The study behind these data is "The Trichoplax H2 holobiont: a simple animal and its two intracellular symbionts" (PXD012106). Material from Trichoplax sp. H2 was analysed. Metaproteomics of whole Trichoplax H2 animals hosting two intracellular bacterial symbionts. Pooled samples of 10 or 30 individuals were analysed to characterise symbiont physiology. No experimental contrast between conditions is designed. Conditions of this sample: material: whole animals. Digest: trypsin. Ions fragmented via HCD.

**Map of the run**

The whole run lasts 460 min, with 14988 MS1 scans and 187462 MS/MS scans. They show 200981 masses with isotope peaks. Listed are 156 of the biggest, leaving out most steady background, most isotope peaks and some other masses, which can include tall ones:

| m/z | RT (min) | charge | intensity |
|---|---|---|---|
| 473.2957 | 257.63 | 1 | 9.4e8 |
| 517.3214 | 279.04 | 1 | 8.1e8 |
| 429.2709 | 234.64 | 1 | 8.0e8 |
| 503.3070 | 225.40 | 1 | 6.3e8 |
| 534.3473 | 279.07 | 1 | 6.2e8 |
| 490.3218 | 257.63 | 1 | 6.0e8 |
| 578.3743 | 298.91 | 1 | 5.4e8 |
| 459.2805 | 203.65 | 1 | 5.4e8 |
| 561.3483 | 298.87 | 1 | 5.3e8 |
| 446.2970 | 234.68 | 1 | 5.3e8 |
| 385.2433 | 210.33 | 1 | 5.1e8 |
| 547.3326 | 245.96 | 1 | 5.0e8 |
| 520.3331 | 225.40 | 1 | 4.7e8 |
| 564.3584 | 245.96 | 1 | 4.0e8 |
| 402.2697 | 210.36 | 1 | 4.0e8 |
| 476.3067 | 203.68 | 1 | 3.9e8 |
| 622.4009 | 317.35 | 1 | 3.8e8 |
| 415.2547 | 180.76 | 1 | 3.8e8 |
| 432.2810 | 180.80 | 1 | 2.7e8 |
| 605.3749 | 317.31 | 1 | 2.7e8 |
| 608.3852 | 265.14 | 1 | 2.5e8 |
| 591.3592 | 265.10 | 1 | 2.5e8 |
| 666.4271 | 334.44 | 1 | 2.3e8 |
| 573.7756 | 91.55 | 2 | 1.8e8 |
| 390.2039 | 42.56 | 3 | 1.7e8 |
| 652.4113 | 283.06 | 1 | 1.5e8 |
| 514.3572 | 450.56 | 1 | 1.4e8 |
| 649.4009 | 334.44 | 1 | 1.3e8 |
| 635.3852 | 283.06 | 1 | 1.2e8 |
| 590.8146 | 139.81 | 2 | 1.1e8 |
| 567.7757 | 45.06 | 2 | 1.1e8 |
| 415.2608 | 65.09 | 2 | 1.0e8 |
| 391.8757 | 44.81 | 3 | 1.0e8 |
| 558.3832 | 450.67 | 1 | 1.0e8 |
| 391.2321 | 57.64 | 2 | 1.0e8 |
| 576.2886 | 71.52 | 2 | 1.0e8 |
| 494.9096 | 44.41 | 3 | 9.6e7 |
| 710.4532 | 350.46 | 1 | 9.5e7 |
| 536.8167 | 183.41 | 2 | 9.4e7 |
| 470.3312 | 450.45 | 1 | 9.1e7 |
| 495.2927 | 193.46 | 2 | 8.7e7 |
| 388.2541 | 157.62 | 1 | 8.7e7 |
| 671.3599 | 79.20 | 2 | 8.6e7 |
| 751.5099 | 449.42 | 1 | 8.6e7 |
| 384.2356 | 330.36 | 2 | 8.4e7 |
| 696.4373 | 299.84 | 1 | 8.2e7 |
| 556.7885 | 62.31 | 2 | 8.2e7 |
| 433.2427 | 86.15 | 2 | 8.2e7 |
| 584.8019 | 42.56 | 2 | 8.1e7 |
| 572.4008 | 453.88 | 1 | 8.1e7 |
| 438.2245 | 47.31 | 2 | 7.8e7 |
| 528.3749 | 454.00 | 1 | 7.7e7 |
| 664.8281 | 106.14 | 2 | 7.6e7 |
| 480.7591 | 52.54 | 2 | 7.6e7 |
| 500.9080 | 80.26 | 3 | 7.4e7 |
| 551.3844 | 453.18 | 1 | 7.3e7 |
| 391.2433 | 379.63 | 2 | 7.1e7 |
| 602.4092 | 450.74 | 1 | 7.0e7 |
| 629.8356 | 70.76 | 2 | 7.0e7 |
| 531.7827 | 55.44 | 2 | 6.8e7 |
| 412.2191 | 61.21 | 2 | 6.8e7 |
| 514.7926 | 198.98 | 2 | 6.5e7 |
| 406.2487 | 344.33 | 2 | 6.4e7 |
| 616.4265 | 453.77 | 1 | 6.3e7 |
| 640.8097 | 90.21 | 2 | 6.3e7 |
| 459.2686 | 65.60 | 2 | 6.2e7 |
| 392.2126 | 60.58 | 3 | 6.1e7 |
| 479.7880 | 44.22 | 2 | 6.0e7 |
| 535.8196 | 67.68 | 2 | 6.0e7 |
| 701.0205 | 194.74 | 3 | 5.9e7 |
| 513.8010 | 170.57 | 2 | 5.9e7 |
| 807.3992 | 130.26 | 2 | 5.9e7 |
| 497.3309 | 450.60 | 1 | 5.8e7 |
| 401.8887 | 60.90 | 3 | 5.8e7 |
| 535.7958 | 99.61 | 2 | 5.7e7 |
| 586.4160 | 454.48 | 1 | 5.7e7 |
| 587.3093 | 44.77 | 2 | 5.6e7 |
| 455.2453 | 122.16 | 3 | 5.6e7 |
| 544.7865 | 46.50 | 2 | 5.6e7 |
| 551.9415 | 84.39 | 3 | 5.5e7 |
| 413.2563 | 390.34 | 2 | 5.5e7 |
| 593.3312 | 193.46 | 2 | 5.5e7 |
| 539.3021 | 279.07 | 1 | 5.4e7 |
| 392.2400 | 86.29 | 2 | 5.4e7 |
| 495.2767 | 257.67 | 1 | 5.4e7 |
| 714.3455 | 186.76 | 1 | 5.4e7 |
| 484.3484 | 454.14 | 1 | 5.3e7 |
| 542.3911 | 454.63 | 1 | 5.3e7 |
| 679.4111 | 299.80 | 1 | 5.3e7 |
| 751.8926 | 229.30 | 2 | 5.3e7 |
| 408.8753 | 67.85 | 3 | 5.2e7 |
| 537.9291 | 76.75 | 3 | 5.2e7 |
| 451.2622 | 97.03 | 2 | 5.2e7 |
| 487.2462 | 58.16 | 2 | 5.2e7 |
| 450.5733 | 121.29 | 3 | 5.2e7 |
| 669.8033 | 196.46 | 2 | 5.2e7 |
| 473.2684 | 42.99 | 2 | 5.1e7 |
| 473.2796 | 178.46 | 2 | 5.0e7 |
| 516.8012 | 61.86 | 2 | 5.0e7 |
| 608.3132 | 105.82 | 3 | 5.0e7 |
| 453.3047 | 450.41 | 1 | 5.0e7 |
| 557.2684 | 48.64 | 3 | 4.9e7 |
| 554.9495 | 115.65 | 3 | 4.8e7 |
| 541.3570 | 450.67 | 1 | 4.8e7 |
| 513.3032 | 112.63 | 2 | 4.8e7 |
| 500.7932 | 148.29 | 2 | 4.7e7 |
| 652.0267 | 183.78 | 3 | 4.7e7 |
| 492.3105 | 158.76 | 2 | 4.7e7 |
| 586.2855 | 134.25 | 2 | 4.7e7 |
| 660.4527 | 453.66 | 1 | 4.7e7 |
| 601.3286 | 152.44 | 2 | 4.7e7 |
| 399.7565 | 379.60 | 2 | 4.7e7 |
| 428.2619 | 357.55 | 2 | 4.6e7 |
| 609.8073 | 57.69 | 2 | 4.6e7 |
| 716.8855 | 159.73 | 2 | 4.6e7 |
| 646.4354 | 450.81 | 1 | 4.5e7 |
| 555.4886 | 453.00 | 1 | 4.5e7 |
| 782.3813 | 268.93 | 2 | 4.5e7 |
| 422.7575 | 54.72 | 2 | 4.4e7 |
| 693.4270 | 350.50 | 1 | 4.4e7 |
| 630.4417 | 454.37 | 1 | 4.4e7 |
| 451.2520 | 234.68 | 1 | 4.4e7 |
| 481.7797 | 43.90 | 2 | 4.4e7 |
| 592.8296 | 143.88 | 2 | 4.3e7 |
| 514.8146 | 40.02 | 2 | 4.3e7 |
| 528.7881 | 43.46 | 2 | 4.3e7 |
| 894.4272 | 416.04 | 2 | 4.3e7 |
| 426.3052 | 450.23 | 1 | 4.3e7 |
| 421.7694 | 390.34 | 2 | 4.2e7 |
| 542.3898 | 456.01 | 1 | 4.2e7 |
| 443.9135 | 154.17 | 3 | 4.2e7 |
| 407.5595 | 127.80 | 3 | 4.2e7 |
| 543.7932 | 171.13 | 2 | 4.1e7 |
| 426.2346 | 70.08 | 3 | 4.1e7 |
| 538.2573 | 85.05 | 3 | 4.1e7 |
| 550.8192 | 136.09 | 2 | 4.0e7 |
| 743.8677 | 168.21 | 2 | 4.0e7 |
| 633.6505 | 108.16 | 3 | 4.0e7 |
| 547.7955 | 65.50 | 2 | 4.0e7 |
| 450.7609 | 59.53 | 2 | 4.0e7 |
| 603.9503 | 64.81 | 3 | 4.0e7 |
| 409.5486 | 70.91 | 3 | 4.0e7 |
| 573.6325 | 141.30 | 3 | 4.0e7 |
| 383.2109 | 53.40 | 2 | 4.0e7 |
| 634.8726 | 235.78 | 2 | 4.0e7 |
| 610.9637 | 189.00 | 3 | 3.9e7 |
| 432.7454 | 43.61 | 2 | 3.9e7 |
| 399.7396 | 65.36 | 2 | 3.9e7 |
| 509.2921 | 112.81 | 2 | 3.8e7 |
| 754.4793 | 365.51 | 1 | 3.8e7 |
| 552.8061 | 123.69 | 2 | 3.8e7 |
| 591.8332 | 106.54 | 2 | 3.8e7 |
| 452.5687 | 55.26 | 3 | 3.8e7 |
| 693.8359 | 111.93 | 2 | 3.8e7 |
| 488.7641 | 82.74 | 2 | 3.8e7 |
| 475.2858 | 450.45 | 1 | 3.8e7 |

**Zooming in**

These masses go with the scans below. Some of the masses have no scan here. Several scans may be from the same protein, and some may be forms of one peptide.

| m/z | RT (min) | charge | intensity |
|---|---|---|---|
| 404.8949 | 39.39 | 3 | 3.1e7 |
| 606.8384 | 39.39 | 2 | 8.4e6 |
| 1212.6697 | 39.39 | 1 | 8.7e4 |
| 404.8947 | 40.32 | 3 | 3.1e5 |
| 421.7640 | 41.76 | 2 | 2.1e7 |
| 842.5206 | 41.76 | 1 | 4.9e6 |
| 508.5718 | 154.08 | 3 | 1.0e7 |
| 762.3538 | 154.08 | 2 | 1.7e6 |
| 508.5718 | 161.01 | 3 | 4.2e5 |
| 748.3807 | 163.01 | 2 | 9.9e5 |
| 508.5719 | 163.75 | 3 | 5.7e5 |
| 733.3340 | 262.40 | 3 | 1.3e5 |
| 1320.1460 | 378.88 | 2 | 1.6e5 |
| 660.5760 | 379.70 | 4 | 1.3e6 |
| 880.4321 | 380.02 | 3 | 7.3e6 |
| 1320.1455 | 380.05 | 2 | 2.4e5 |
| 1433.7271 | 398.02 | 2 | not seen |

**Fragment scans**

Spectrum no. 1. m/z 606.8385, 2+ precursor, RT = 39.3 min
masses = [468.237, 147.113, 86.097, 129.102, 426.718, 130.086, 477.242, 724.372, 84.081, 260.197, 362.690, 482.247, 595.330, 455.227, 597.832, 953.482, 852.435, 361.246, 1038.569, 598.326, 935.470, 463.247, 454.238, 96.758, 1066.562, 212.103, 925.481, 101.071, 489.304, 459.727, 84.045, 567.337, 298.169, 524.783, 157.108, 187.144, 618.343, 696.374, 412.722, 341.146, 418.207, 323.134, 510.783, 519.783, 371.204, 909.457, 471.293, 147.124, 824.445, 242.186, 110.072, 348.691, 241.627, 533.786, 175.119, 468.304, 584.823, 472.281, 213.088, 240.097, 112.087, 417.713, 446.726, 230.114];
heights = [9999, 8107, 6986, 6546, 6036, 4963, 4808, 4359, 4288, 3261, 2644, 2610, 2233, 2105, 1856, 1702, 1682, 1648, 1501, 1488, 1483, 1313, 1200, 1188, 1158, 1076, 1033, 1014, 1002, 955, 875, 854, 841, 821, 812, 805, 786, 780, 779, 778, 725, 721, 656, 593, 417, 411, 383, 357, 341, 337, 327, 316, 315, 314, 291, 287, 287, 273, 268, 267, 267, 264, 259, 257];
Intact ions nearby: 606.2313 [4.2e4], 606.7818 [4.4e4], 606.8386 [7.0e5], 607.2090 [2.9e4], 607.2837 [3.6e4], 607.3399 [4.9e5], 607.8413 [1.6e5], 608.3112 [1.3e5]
Peptide call: RTSHIEQTIK
Probability correct: 0.99
Alternatives: none in contention
Marked peaks: 84.05 E-H2O immonium, 84.08 K-NH3 immonium, 86.10 L/I immonium, 101.07 Q immonium, 110.07 H immonium, 112.09 R-NH3 immonium, 129.10 y1-H2O, 130.09 y1-NH3, 147.11 y1, 212.10 QT-H2O internal, 230.11 QT internal, 242.19 y2-H2O, 260.20 y2, 298.17 b5++, 361.25 y3, 362.69 b6++, 417.71 b7-H2O++, 418.21 b7-NH3++, 426.72 b7++, 468.24 b8-H2O++, 471.29 y4-H2O, 472.28 y4-NH3, 477.24 b8++, 482.25 b4, 489.30 y4, 519.78 y9-H2O++, 524.78 b9-H2O++, 533.79 b9++, 567.34 a5, 595.33 b5, 597.83 parent-H2O++, 598.33 parent-NH3++, 618.34 y5, 696.37 a6, 724.37 b6, 852.44 b7, 925.48 a8, 935.47 b8-H2O, 953.48 b8, 1038.57 a9, 1066.56 b9

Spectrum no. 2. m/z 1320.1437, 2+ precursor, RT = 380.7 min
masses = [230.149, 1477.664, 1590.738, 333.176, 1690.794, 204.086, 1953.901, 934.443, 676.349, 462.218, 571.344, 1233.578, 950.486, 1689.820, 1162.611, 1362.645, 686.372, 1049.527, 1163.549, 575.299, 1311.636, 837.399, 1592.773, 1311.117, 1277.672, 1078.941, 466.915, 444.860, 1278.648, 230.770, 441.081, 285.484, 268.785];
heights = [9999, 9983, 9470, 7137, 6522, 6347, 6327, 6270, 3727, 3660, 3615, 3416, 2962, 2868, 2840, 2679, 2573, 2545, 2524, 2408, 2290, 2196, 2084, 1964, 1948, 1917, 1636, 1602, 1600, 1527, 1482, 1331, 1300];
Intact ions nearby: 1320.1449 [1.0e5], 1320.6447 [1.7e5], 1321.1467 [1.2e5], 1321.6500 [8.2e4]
Peptide call: VLTKEDTYVIDEAIDEETLEGEK
Probability correct: 0.99
Alternatives: none in contention
Marked peaks: 230.15 TK internal, 333.18 y3, 462.22 y4, 571.34 b5, 575.30 y5, 676.35 y6, 686.37 b6, 934.44 y8, 950.49 b8, 1163.55 y20++, 1233.58 y11, 1277.67 b11, 1311.12 parent-H2O++, 1311.64 parent-NH3++, 1362.65 y12, 1477.66 y13, 1590.74 y14, 1689.82 y15, 1953.90 y17

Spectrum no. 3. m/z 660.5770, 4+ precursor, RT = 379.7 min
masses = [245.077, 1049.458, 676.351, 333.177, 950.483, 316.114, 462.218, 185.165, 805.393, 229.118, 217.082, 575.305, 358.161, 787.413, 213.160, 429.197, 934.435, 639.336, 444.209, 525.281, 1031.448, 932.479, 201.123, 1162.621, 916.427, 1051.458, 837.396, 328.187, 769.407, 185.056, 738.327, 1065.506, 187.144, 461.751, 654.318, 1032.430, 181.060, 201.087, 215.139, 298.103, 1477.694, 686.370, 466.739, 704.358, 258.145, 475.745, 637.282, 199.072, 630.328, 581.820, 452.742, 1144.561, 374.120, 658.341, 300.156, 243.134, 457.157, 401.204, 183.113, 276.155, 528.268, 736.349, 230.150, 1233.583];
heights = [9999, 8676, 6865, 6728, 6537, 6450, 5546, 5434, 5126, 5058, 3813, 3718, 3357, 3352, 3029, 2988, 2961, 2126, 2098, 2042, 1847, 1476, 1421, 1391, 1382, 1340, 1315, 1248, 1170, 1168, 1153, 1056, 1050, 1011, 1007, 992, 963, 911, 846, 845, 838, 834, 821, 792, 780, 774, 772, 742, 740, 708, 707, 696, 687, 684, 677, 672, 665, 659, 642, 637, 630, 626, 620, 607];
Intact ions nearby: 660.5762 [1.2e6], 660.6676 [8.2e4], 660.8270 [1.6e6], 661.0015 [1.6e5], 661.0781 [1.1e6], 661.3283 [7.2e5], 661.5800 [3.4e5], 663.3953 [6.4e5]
The same neutral mass as scan 2, in a different charge state. The peaks in common include scan 2's b6, b8, y3, y4, y5, y6, y8 and y11.
Peptide call: VLTKEDTYVIDEAIDEETLEGEK
Probability correct: 0.99
Alternatives: none in contention
Marked peaks: 185.17 a2, 187.14 LT-CO internal, 199.07 DT-H2O internal, 201.09 EA internal, 201.12 ID-CO internal, 213.16 b2, 215.14 LT internal, 217.08 DT internal, 229.12 ID internal, 230.15 TK internal, 243.13 LE internal, 245.08 ED internal, 258.15 y2-H2O, 276.16 y2, 298.10 DEA-H2O internal, 300.16 AID internal, 316.11 DEA internal, 328.19 VID internal, 333.18 y3, 358.16 IDE internal, 374.12 DEE internal, 401.20 TLEG internal, 429.20 IDEA internal, 444.21 y4-H2O, 462.22 y4, 466.74 b8-H2O++, 475.75 b8++, 525.28 b9++, 575.31 y5, 581.82 b10++, 630.33 b11-H2O++, 639.34 b11++, 658.34 y6-H2O, 676.35 y6, 686.37 b6, 769.41 b7-H2O, 787.41 b7, 805.39 y7, 916.43 y8-H2O, 932.48 b8-H2O, 934.44 y8, 950.48 b8, 1031.45 y9-H2O, 1032.43 y9-NH3, 1049.46 y9, 1233.58 y11

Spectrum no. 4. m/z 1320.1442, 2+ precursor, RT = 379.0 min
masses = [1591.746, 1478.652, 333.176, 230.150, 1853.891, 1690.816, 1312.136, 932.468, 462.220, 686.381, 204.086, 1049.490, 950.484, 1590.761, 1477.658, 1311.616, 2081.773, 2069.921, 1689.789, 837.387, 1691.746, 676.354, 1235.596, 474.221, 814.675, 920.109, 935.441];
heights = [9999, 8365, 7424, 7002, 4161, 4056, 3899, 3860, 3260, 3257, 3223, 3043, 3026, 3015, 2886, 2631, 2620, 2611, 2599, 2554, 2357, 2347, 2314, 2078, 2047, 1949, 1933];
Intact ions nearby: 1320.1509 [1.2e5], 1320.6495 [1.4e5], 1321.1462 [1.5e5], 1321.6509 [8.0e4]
Same precursor as scan 2, but 2 min earlier. Shared peaks include scan 2's b6, b8, y3, y4, y6, y13, y14 and y15.
Peptide call: VLTKEDTYVIDEAIDEETLEGEK
Probability correct: 0.90
Alternatives: none in contention
Marked peaks: 333.18 y3, 462.22 y4, 474.22 TKED internal, 676.35 y6, 686.38 b6, 932.47 b8-H2O, 950.48 b8, 1311.62 parent-NH3++, 1477.66 y13, 1590.76 y14, 1689.79 y15

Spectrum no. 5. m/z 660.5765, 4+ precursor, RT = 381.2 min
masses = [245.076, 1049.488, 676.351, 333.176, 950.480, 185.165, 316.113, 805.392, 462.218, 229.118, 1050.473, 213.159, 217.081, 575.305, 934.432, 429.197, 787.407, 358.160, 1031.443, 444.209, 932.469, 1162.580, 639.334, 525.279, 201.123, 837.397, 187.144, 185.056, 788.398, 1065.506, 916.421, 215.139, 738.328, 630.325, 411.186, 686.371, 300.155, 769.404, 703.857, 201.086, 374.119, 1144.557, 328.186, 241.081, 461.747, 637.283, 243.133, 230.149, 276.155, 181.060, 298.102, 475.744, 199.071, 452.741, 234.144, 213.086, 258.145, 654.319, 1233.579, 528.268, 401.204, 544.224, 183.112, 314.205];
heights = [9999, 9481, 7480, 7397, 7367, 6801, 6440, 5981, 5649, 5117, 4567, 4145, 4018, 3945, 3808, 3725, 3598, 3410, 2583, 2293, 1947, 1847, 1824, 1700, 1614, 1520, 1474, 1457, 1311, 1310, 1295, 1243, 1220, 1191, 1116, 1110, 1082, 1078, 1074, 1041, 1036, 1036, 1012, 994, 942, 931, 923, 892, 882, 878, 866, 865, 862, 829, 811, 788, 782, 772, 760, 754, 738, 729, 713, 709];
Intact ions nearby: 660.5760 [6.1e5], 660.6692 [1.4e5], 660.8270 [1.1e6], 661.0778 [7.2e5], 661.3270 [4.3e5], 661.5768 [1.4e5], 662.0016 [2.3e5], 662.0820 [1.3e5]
The same precursor as scan 3, but 2 min later. The peaks in common include scan 3's y2, y3, y4, y5, y6, y7, y8 and y11.
Peptide call: VLTKEDTYVIDEAIDEETLEGEK
Probability correct: 0.99
Alternatives: none in contention
Marked peaks: 185.17 a2, 187.14 LT-CO internal, 199.07 DT-H2O internal, 201.09 EA internal, 201.12 ID-CO internal, 213.16 b2, 215.14 LT internal, 217.08 DT internal, 229.12 ID internal, 230.15 TK internal, 243.13 LE internal, 245.08 ED internal, 258.15 y2-H2O, 276.16 y2, 298.10 DEA-H2O internal, 300.16 AID internal, 314.21 b3, 316.11 DEA internal, 328.19 VID internal, 333.18 y3, 358.16 IDE internal, 374.12 DEE internal, 401.20 TLEG internal, 429.20 IDEA internal, 444.21 y4-H2O, 462.22 y4, 475.74 b8++, 525.28 b9++, 575.31 y5, 630.33 b11-H2O++, 639.33 b11++, 676.35 y6, 686.37 b6, 703.86 b12++, 769.40 b7-H2O, 805.39 y7, 916.42 y8-H2O, 932.47 b8-H2O, 934.43 y8, 950.48 b8, 1031.44 y9-H2O, 1233.58 y11

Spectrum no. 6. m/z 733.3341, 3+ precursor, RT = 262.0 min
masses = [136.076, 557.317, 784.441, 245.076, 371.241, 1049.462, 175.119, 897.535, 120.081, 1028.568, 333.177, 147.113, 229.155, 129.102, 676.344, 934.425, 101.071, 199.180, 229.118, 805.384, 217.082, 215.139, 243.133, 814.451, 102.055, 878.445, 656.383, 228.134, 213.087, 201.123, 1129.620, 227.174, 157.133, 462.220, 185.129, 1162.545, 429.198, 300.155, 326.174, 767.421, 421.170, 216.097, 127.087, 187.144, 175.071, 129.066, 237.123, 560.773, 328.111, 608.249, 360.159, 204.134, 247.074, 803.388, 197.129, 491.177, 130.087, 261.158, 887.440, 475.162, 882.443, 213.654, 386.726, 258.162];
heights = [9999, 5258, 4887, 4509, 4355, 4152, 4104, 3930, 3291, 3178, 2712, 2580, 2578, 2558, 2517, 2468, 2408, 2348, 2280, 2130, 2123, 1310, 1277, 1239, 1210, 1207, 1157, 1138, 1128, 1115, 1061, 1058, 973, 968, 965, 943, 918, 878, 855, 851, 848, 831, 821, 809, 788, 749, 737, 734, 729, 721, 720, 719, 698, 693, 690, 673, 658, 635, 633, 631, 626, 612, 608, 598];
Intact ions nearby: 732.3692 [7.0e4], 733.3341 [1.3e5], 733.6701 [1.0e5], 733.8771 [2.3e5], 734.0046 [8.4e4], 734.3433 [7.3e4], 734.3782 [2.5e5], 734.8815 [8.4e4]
Against scan 2, the neutral mass is about 441.29 Da lighter. Shared peaks include that scan's y3, y4, y6 and y8. Moved by the same mass: scan 2's b6 to 245.08 (b2 here).
Peptide call: EDTYVIDEAIDEETLEGEK
Probability correct: 0.99
Alternatives: none in contention
Marked peaks: 102.06 a1, 129.10 y1-H2O, 130.09 y1-NH3, 136.08 Y immonium, 147.11 y1, 217.08 a2, 245.08 b2, 300.16 AID internal, 328.11 b3-H2O, 333.18 y3, 429.20 IDEA internal, 462.22 y4, 475.16 DEET internal, 491.18 b4-H2O, 608.25 b5, 676.34 y6, 805.38 y7, 934.43 y8, 1049.46 y9, 1162.55 y10
Likely interfering peptide: SSYTMLQVWPVR (2+, m/z 733.88): 175.07 b2, 175.12 y1, 371.24 y3, 557.32 y4, 656.38 y5, 784.44 y6, 897.54 y7, 1028.57 y8, 1129.62 y9

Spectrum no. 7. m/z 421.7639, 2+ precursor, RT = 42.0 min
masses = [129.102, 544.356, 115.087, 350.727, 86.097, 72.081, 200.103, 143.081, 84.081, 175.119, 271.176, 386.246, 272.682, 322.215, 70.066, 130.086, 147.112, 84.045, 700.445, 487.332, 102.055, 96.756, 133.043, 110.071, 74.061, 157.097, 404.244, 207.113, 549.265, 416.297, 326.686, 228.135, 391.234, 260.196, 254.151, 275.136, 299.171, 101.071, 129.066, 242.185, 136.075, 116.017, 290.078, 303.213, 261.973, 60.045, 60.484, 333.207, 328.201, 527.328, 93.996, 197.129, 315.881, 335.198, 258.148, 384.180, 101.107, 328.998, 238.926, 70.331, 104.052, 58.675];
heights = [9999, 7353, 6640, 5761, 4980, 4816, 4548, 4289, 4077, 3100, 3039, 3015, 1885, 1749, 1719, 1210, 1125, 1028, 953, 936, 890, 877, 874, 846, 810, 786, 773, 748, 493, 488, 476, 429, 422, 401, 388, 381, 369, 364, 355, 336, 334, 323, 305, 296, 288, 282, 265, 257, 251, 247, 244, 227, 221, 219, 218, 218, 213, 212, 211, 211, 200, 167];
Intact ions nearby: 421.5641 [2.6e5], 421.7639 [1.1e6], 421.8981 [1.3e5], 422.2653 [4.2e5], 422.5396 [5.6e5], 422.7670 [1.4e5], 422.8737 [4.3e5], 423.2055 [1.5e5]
Peptide call: AAGVGAIKR
Probability correct: 0.99
Alternatives: none in contention
Marked peaks: 72.08 V immonium, 84.08 K-NH3 immonium, 86.10 L/I immonium, 101.07 AG-CO internal, 101.11 K immonium, 115.09 a2, 129.07 AG internal, 129.10 GV-CO internal, 143.08 b2, 157.10 GV internal, 175.12 y1, 200.10 b3, 228.14 AGV internal, 242.19 IK internal, 271.18 a4, 272.68 y5++, 299.17 b4, 303.21 y2, 322.22 y6++, 350.73 y7++, 386.25 y8++, 416.30 y3, 487.33 y4, 527.33 y5-NH3, 544.36 y5, 700.45 y7

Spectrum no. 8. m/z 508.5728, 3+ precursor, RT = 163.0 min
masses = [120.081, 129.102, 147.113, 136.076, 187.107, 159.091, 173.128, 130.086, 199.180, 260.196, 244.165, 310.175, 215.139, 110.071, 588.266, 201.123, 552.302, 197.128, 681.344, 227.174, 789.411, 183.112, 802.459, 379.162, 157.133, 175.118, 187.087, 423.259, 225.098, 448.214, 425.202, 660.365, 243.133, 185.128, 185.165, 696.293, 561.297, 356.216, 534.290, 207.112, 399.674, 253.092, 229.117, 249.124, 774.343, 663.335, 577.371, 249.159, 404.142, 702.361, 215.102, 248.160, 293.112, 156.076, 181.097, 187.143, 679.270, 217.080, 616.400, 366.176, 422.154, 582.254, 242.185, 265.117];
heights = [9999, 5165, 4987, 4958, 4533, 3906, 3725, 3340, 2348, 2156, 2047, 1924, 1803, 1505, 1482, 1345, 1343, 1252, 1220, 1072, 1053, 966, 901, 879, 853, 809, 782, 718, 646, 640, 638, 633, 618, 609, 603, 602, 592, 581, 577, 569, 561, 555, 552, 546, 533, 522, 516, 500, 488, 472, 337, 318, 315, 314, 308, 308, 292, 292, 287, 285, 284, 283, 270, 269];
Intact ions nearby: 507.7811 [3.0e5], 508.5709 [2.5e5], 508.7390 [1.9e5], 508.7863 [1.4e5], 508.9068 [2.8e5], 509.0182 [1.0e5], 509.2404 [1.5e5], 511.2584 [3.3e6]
Peptide call: LDHSENFEEYLK
Probability correct: 0.99
Alternatives: none in contention
Marked peaks: 110.07 H immonium, 120.08 F immonium, 129.10 y1-H2O, 130.09 y1-NH3, 136.08 Y immonium, 147.11 y1, 201.12 a2, 217.08 SE internal, 225.10 HS internal, 229.12 b2, 242.19 y2-H2O, 253.09 DH internal, 260.20 y2, 265.12 EY-CO internal, 293.11 EY internal, 366.18 b3, 404.14 EEY-H2O internal, 422.15 EEY internal, 423.26 y3, 534.29 y4-H2O, 552.30 y4, 582.25 b5, 663.34 y5-H2O, 679.27 b6-NH3, 681.34 y5, 696.29 b6

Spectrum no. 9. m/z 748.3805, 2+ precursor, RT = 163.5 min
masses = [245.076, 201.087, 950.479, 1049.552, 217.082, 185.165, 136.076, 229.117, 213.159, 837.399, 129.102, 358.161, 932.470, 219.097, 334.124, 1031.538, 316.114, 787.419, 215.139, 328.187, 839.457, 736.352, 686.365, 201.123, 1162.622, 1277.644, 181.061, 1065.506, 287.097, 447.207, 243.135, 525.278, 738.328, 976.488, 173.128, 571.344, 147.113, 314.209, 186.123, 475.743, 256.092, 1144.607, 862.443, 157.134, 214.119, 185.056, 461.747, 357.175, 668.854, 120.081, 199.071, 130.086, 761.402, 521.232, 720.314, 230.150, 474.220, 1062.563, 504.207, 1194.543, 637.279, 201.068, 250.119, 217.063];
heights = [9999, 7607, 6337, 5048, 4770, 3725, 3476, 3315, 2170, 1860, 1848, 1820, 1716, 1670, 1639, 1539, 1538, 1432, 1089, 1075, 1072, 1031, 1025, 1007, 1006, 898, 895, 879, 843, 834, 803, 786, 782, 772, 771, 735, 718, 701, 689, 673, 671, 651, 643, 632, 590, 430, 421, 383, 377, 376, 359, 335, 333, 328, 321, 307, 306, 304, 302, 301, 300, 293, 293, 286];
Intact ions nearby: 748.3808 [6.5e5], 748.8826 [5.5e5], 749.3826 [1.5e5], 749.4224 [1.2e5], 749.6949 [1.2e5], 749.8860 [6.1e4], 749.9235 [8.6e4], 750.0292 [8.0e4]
Relative to scan 2, this peptide measures about 1143.53 Da lighter. The peaks in common include that scan's b5, b6, b8 and b11. Shifted by that mass: that scan's y14 to 447.21 (y4 here).
Peptide call: VLTKEDTYVIDEA
Probability correct: 0.99
Alternatives: none in contention
Marked peaks: 136.08 Y immonium, 185.17 a2, 199.07 DT-H2O internal, 201.09 y2-H2O, 201.12 ID-CO internal, 213.16 b2, 215.14 LT internal, 217.08 DT internal, 219.10 y2, 229.12 ID internal, 230.15 TK internal, 245.08 ED internal, 314.21 b3, 316.11 y3-H2O, 328.19 VID internal, 334.12 y3, 358.16 IDE internal, 447.21 y4, 474.22 TKED internal, 475.74 b8++, 525.28 b9++, 571.34 b5, 686.37 b6, 787.42 b7, 932.47 b8-H2O, 950.48 b8, 1031.54 b9-H2O, 1049.55 b9, 1144.61 b10-H2O, 1162.62 b10, 1277.64 b11

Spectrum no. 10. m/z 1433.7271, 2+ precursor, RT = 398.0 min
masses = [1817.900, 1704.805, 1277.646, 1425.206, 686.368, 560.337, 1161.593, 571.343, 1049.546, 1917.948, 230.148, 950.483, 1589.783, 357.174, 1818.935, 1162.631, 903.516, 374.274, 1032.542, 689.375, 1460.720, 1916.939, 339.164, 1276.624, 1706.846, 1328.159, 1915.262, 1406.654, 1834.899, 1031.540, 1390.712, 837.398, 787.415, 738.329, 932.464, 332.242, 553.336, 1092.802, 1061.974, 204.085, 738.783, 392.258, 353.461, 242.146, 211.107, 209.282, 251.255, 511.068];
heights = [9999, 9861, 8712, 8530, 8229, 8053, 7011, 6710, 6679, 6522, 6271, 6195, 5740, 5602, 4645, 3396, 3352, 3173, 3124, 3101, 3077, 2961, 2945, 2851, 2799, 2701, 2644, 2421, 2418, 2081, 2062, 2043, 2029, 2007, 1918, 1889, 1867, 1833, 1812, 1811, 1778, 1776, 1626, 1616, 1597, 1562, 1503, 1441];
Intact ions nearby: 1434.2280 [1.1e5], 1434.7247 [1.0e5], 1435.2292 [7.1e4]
Relative to scan 3, the neutral mass is about 227.16 Da heavier. The peaks in common include that scan's b6, b7 and b8. Moved by the same mass: that scan's y3 to 560.34 (y5 here), y4 to 689.38 (y6 here), y6 to 903.52 (y8 here), y7 to 1032.54 (y9 here), y8 to 1161.59 (y10 here).
Peptide call: VLTKEDTYVIDEAIDEETLEGEKVK
Probability correct: 0.99
Alternatives: none in contention
Marked peaks: 230.15 TK internal, 374.27 y3, 553.34 b5-H2O, 560.34 y5, 571.34 b5, 686.37 b6, 689.38 y6, 787.42 b7, 903.52 y8, 932.46 b8-H2O, 950.48 b8, 1031.54 b9-H2O, 1032.54 y9, 1049.55 b9, 1161.59 y10, 1162.63 b10, 1276.62 y11, 1277.65 b11, 1425.21 parent-NH3++, 1460.72 y13, 1589.78 y14, 1704.81 y15, 1817.90 y16, 1834.90 b16, 1916.94 y17, 1917.95 y17 isotope

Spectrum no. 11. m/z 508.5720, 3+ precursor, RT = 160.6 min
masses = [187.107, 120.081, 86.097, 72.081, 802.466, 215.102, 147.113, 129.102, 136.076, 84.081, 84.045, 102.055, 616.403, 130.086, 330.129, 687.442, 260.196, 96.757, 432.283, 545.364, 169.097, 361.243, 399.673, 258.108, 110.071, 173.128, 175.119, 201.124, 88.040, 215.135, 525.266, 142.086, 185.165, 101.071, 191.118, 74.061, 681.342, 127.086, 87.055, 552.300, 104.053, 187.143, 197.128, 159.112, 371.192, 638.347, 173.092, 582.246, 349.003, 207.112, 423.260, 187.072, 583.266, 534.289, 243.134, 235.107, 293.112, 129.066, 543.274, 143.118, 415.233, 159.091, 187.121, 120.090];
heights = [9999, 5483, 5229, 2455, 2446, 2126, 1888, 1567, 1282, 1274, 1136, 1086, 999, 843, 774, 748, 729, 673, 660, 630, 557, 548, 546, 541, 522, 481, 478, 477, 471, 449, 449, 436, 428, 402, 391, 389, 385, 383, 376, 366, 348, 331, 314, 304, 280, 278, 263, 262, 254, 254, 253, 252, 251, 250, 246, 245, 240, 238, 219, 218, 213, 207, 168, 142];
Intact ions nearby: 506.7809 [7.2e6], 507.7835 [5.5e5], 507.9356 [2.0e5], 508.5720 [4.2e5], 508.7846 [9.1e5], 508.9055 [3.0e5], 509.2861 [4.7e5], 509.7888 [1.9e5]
Same precursor as scan 8, but 2 min earlier. Recurring here: scan 8's b5, y1, y2, y3, y4 and y5.
Peptide call: LDHSENFEEYLK
Probability correct: 0.99
Alternatives: none in contention
Marked peaks: 74.06 y1++, 84.05 E-H2O immonium, 84.08 K-NH3 immonium, 86.10 L/I immonium, 87.06 N immonium, 88.04 D immonium, 102.06 E immonium, 110.07 H immonium, 120.08 F immonium, 129.10 y1-H2O, 130.09 y1-NH3, 136.08 Y immonium, 147.11 y1, 201.12 a2, 260.20 y2, 423.26 y3, 534.29 y4-H2O, 552.30 y4, 582.25 b5, 681.34 y5

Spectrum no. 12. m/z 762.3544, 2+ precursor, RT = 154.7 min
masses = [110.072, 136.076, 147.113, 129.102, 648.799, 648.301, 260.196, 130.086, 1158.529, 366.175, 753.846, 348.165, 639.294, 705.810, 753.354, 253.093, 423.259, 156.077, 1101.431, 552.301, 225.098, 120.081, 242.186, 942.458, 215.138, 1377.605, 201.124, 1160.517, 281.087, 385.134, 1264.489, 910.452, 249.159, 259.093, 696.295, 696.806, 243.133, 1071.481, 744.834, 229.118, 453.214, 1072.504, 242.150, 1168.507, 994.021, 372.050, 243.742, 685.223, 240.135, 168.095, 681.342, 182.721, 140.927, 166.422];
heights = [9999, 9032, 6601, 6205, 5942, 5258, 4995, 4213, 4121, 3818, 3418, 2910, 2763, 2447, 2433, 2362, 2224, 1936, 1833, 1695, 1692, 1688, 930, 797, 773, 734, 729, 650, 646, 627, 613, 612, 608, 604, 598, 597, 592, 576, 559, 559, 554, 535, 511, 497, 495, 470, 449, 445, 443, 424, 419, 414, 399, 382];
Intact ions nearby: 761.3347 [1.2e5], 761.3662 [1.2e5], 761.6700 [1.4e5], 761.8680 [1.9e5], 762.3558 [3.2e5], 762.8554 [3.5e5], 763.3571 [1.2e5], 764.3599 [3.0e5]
Same neutral mass as scan 11, at another charge, but 6 min earlier. Recurring here: scan 11's y1, y2, y3, y4 and y5.
Peptide call: LDHSENFEEYLK
Probability correct: 0.99
Alternatives: none in contention
Marked peaks: 110.07 H immonium, 120.08 F immonium, 129.10 y1-H2O, 130.09 y1-NH3, 136.08 Y immonium, 147.11 y1, 201.12 a2, 225.10 HS internal, 229.12 b2, 242.19 y2-H2O, 253.09 DH internal, 259.09 EE internal, 260.20 y2, 348.17 b3-H2O, 366.18 b3, 423.26 y3, 453.21 b4, 552.30 y4, 639.29 y10-H2O++, 648.30 y10++, 648.80 y10++ isotope, 681.34 y5, 696.30 b6, 696.81 y11-H2O++, 705.81 y11++, 753.35 parent-H2O++, 753.85 parent-NH3++, 942.46 y7, 1071.48 y8, 1101.43 b9, 1158.53 y9, 1264.49 b10, 1377.61 b11

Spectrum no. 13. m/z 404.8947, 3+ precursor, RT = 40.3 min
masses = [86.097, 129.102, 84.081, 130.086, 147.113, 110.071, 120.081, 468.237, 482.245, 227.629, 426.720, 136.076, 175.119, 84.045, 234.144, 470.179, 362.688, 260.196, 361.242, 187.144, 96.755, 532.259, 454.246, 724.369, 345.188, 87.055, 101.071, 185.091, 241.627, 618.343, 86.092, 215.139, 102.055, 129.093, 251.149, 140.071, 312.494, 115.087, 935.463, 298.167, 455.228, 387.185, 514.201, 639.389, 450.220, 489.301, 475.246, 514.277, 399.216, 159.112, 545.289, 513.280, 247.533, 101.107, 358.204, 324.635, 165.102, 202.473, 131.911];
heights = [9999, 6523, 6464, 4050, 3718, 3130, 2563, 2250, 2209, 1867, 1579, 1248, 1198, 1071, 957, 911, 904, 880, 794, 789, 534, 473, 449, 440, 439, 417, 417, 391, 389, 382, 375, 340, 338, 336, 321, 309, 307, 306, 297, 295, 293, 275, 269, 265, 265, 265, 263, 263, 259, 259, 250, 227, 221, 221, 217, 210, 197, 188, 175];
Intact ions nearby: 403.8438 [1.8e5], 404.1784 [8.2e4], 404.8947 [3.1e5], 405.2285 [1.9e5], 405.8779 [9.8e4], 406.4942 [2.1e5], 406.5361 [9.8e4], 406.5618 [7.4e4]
The same neutral mass as scan 1, at another charge. The peaks in common include scan 1's b6, b6++, b7++, y1, y2, y3, y4 and y5.
Peptide call: RTSHIEQTIK
Probability correct: 0.99
Alternatives: none in contention
Marked peaks: 84.05 E-H2O immonium, 84.08 K-NH3 immonium, 86.10 L/I immonium, 101.07 Q immonium, 101.11 K immonium, 102.06 E immonium, 110.07 H immonium, 129.10 y1-H2O, 130.09 y1-NH3, 147.11 y1, 187.14 TI-CO internal, 215.14 TI internal, 241.63 b4++, 251.15 HI internal, 260.20 y2, 298.17 b5++, 345.19 b3, 361.24 y3, 362.69 b6++, 399.22 parent-NH3+++, 426.72 b7++, 468.24 b8-H2O++, 482.25 b4, 489.30 y4, 618.34 y5, 724.37 b6, 935.46 b8-H2O

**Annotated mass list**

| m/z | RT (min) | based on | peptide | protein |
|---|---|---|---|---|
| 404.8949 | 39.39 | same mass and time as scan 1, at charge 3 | RTSHIEQTIK | Cytosolic fatty-acid binding proteins domain-containing protein (B3S4H2) |
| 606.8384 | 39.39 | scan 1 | RTSHIEQTIK | Cytosolic fatty-acid binding proteins domain-containing protein (B3S4H2) |
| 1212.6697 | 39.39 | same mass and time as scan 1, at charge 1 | RTSHIEQTIK | Cytosolic fatty-acid binding proteins domain-containing protein (B3S4H2) |
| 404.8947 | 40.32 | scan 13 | RTSHIEQTIK | Cytosolic fatty-acid binding proteins domain-containing protein (B3S4H2) |
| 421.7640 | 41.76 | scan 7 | AAGVGAIKR | Cytosolic fatty-acid binding proteins domain-containing protein (B3S4H2) |
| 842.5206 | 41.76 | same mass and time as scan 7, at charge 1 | AAGVGAIKR | Cytosolic fatty-acid binding proteins domain-containing protein (B3S4H2) |
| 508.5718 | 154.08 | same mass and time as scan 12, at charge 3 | LDHSENFEEYLK | Cytosolic fatty-acid binding proteins domain-containing protein (B3S4H2) |
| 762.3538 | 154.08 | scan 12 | LDHSENFEEYLK | Cytosolic fatty-acid binding proteins domain-containing protein (B3S4H2) |
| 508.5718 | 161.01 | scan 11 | LDHSENFEEYLK | Cytosolic fatty-acid binding proteins domain-containing protein (B3S4H2) |
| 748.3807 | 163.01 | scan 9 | VLTKEDTYVIDEA | Cytosolic fatty-acid binding proteins domain-containing protein (B3S4H2) |
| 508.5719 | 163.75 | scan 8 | LDHSENFEEYLK | Cytosolic fatty-acid binding proteins domain-containing protein (B3S4H2) |
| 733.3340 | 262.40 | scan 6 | EDTYVIDEAIDEETLEGEK | Cytosolic fatty-acid binding proteins domain-containing protein (B3S4H2) |
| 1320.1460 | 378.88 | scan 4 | VLTKEDTYVIDEAIDEETLEGEK | Cytosolic fatty-acid binding proteins domain-containing protein (B3S4H2) |
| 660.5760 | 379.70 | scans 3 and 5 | VLTKEDTYVIDEAIDEETLEGEK | Cytosolic fatty-acid binding proteins domain-containing protein (B3S4H2) |
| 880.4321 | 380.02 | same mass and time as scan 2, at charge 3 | VLTKEDTYVIDEAIDEETLEGEK | Cytosolic fatty-acid binding proteins domain-containing protein (B3S4H2) |
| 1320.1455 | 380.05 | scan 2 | VLTKEDTYVIDEAIDEETLEGEK | Cytosolic fatty-acid binding proteins domain-containing protein (B3S4H2) |
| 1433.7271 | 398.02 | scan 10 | VLTKEDTYVIDEAIDEETLEGEKVK | Cytosolic fatty-acid binding proteins domain-containing protein (B3S4H2) |

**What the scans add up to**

- Scans 1, 2, 3, 4, 5, 6, 7, 8, 9, 10, 11, 12 and 13: 7 peptides of Cytosolic fatty-acid binding proteins domain-containing protein (TRIADDRAFT_64165, B3S4H2, Trichoplax adhaerens). These scans cover residues 16-36, 41-50 and 65-89 of its 141 residues.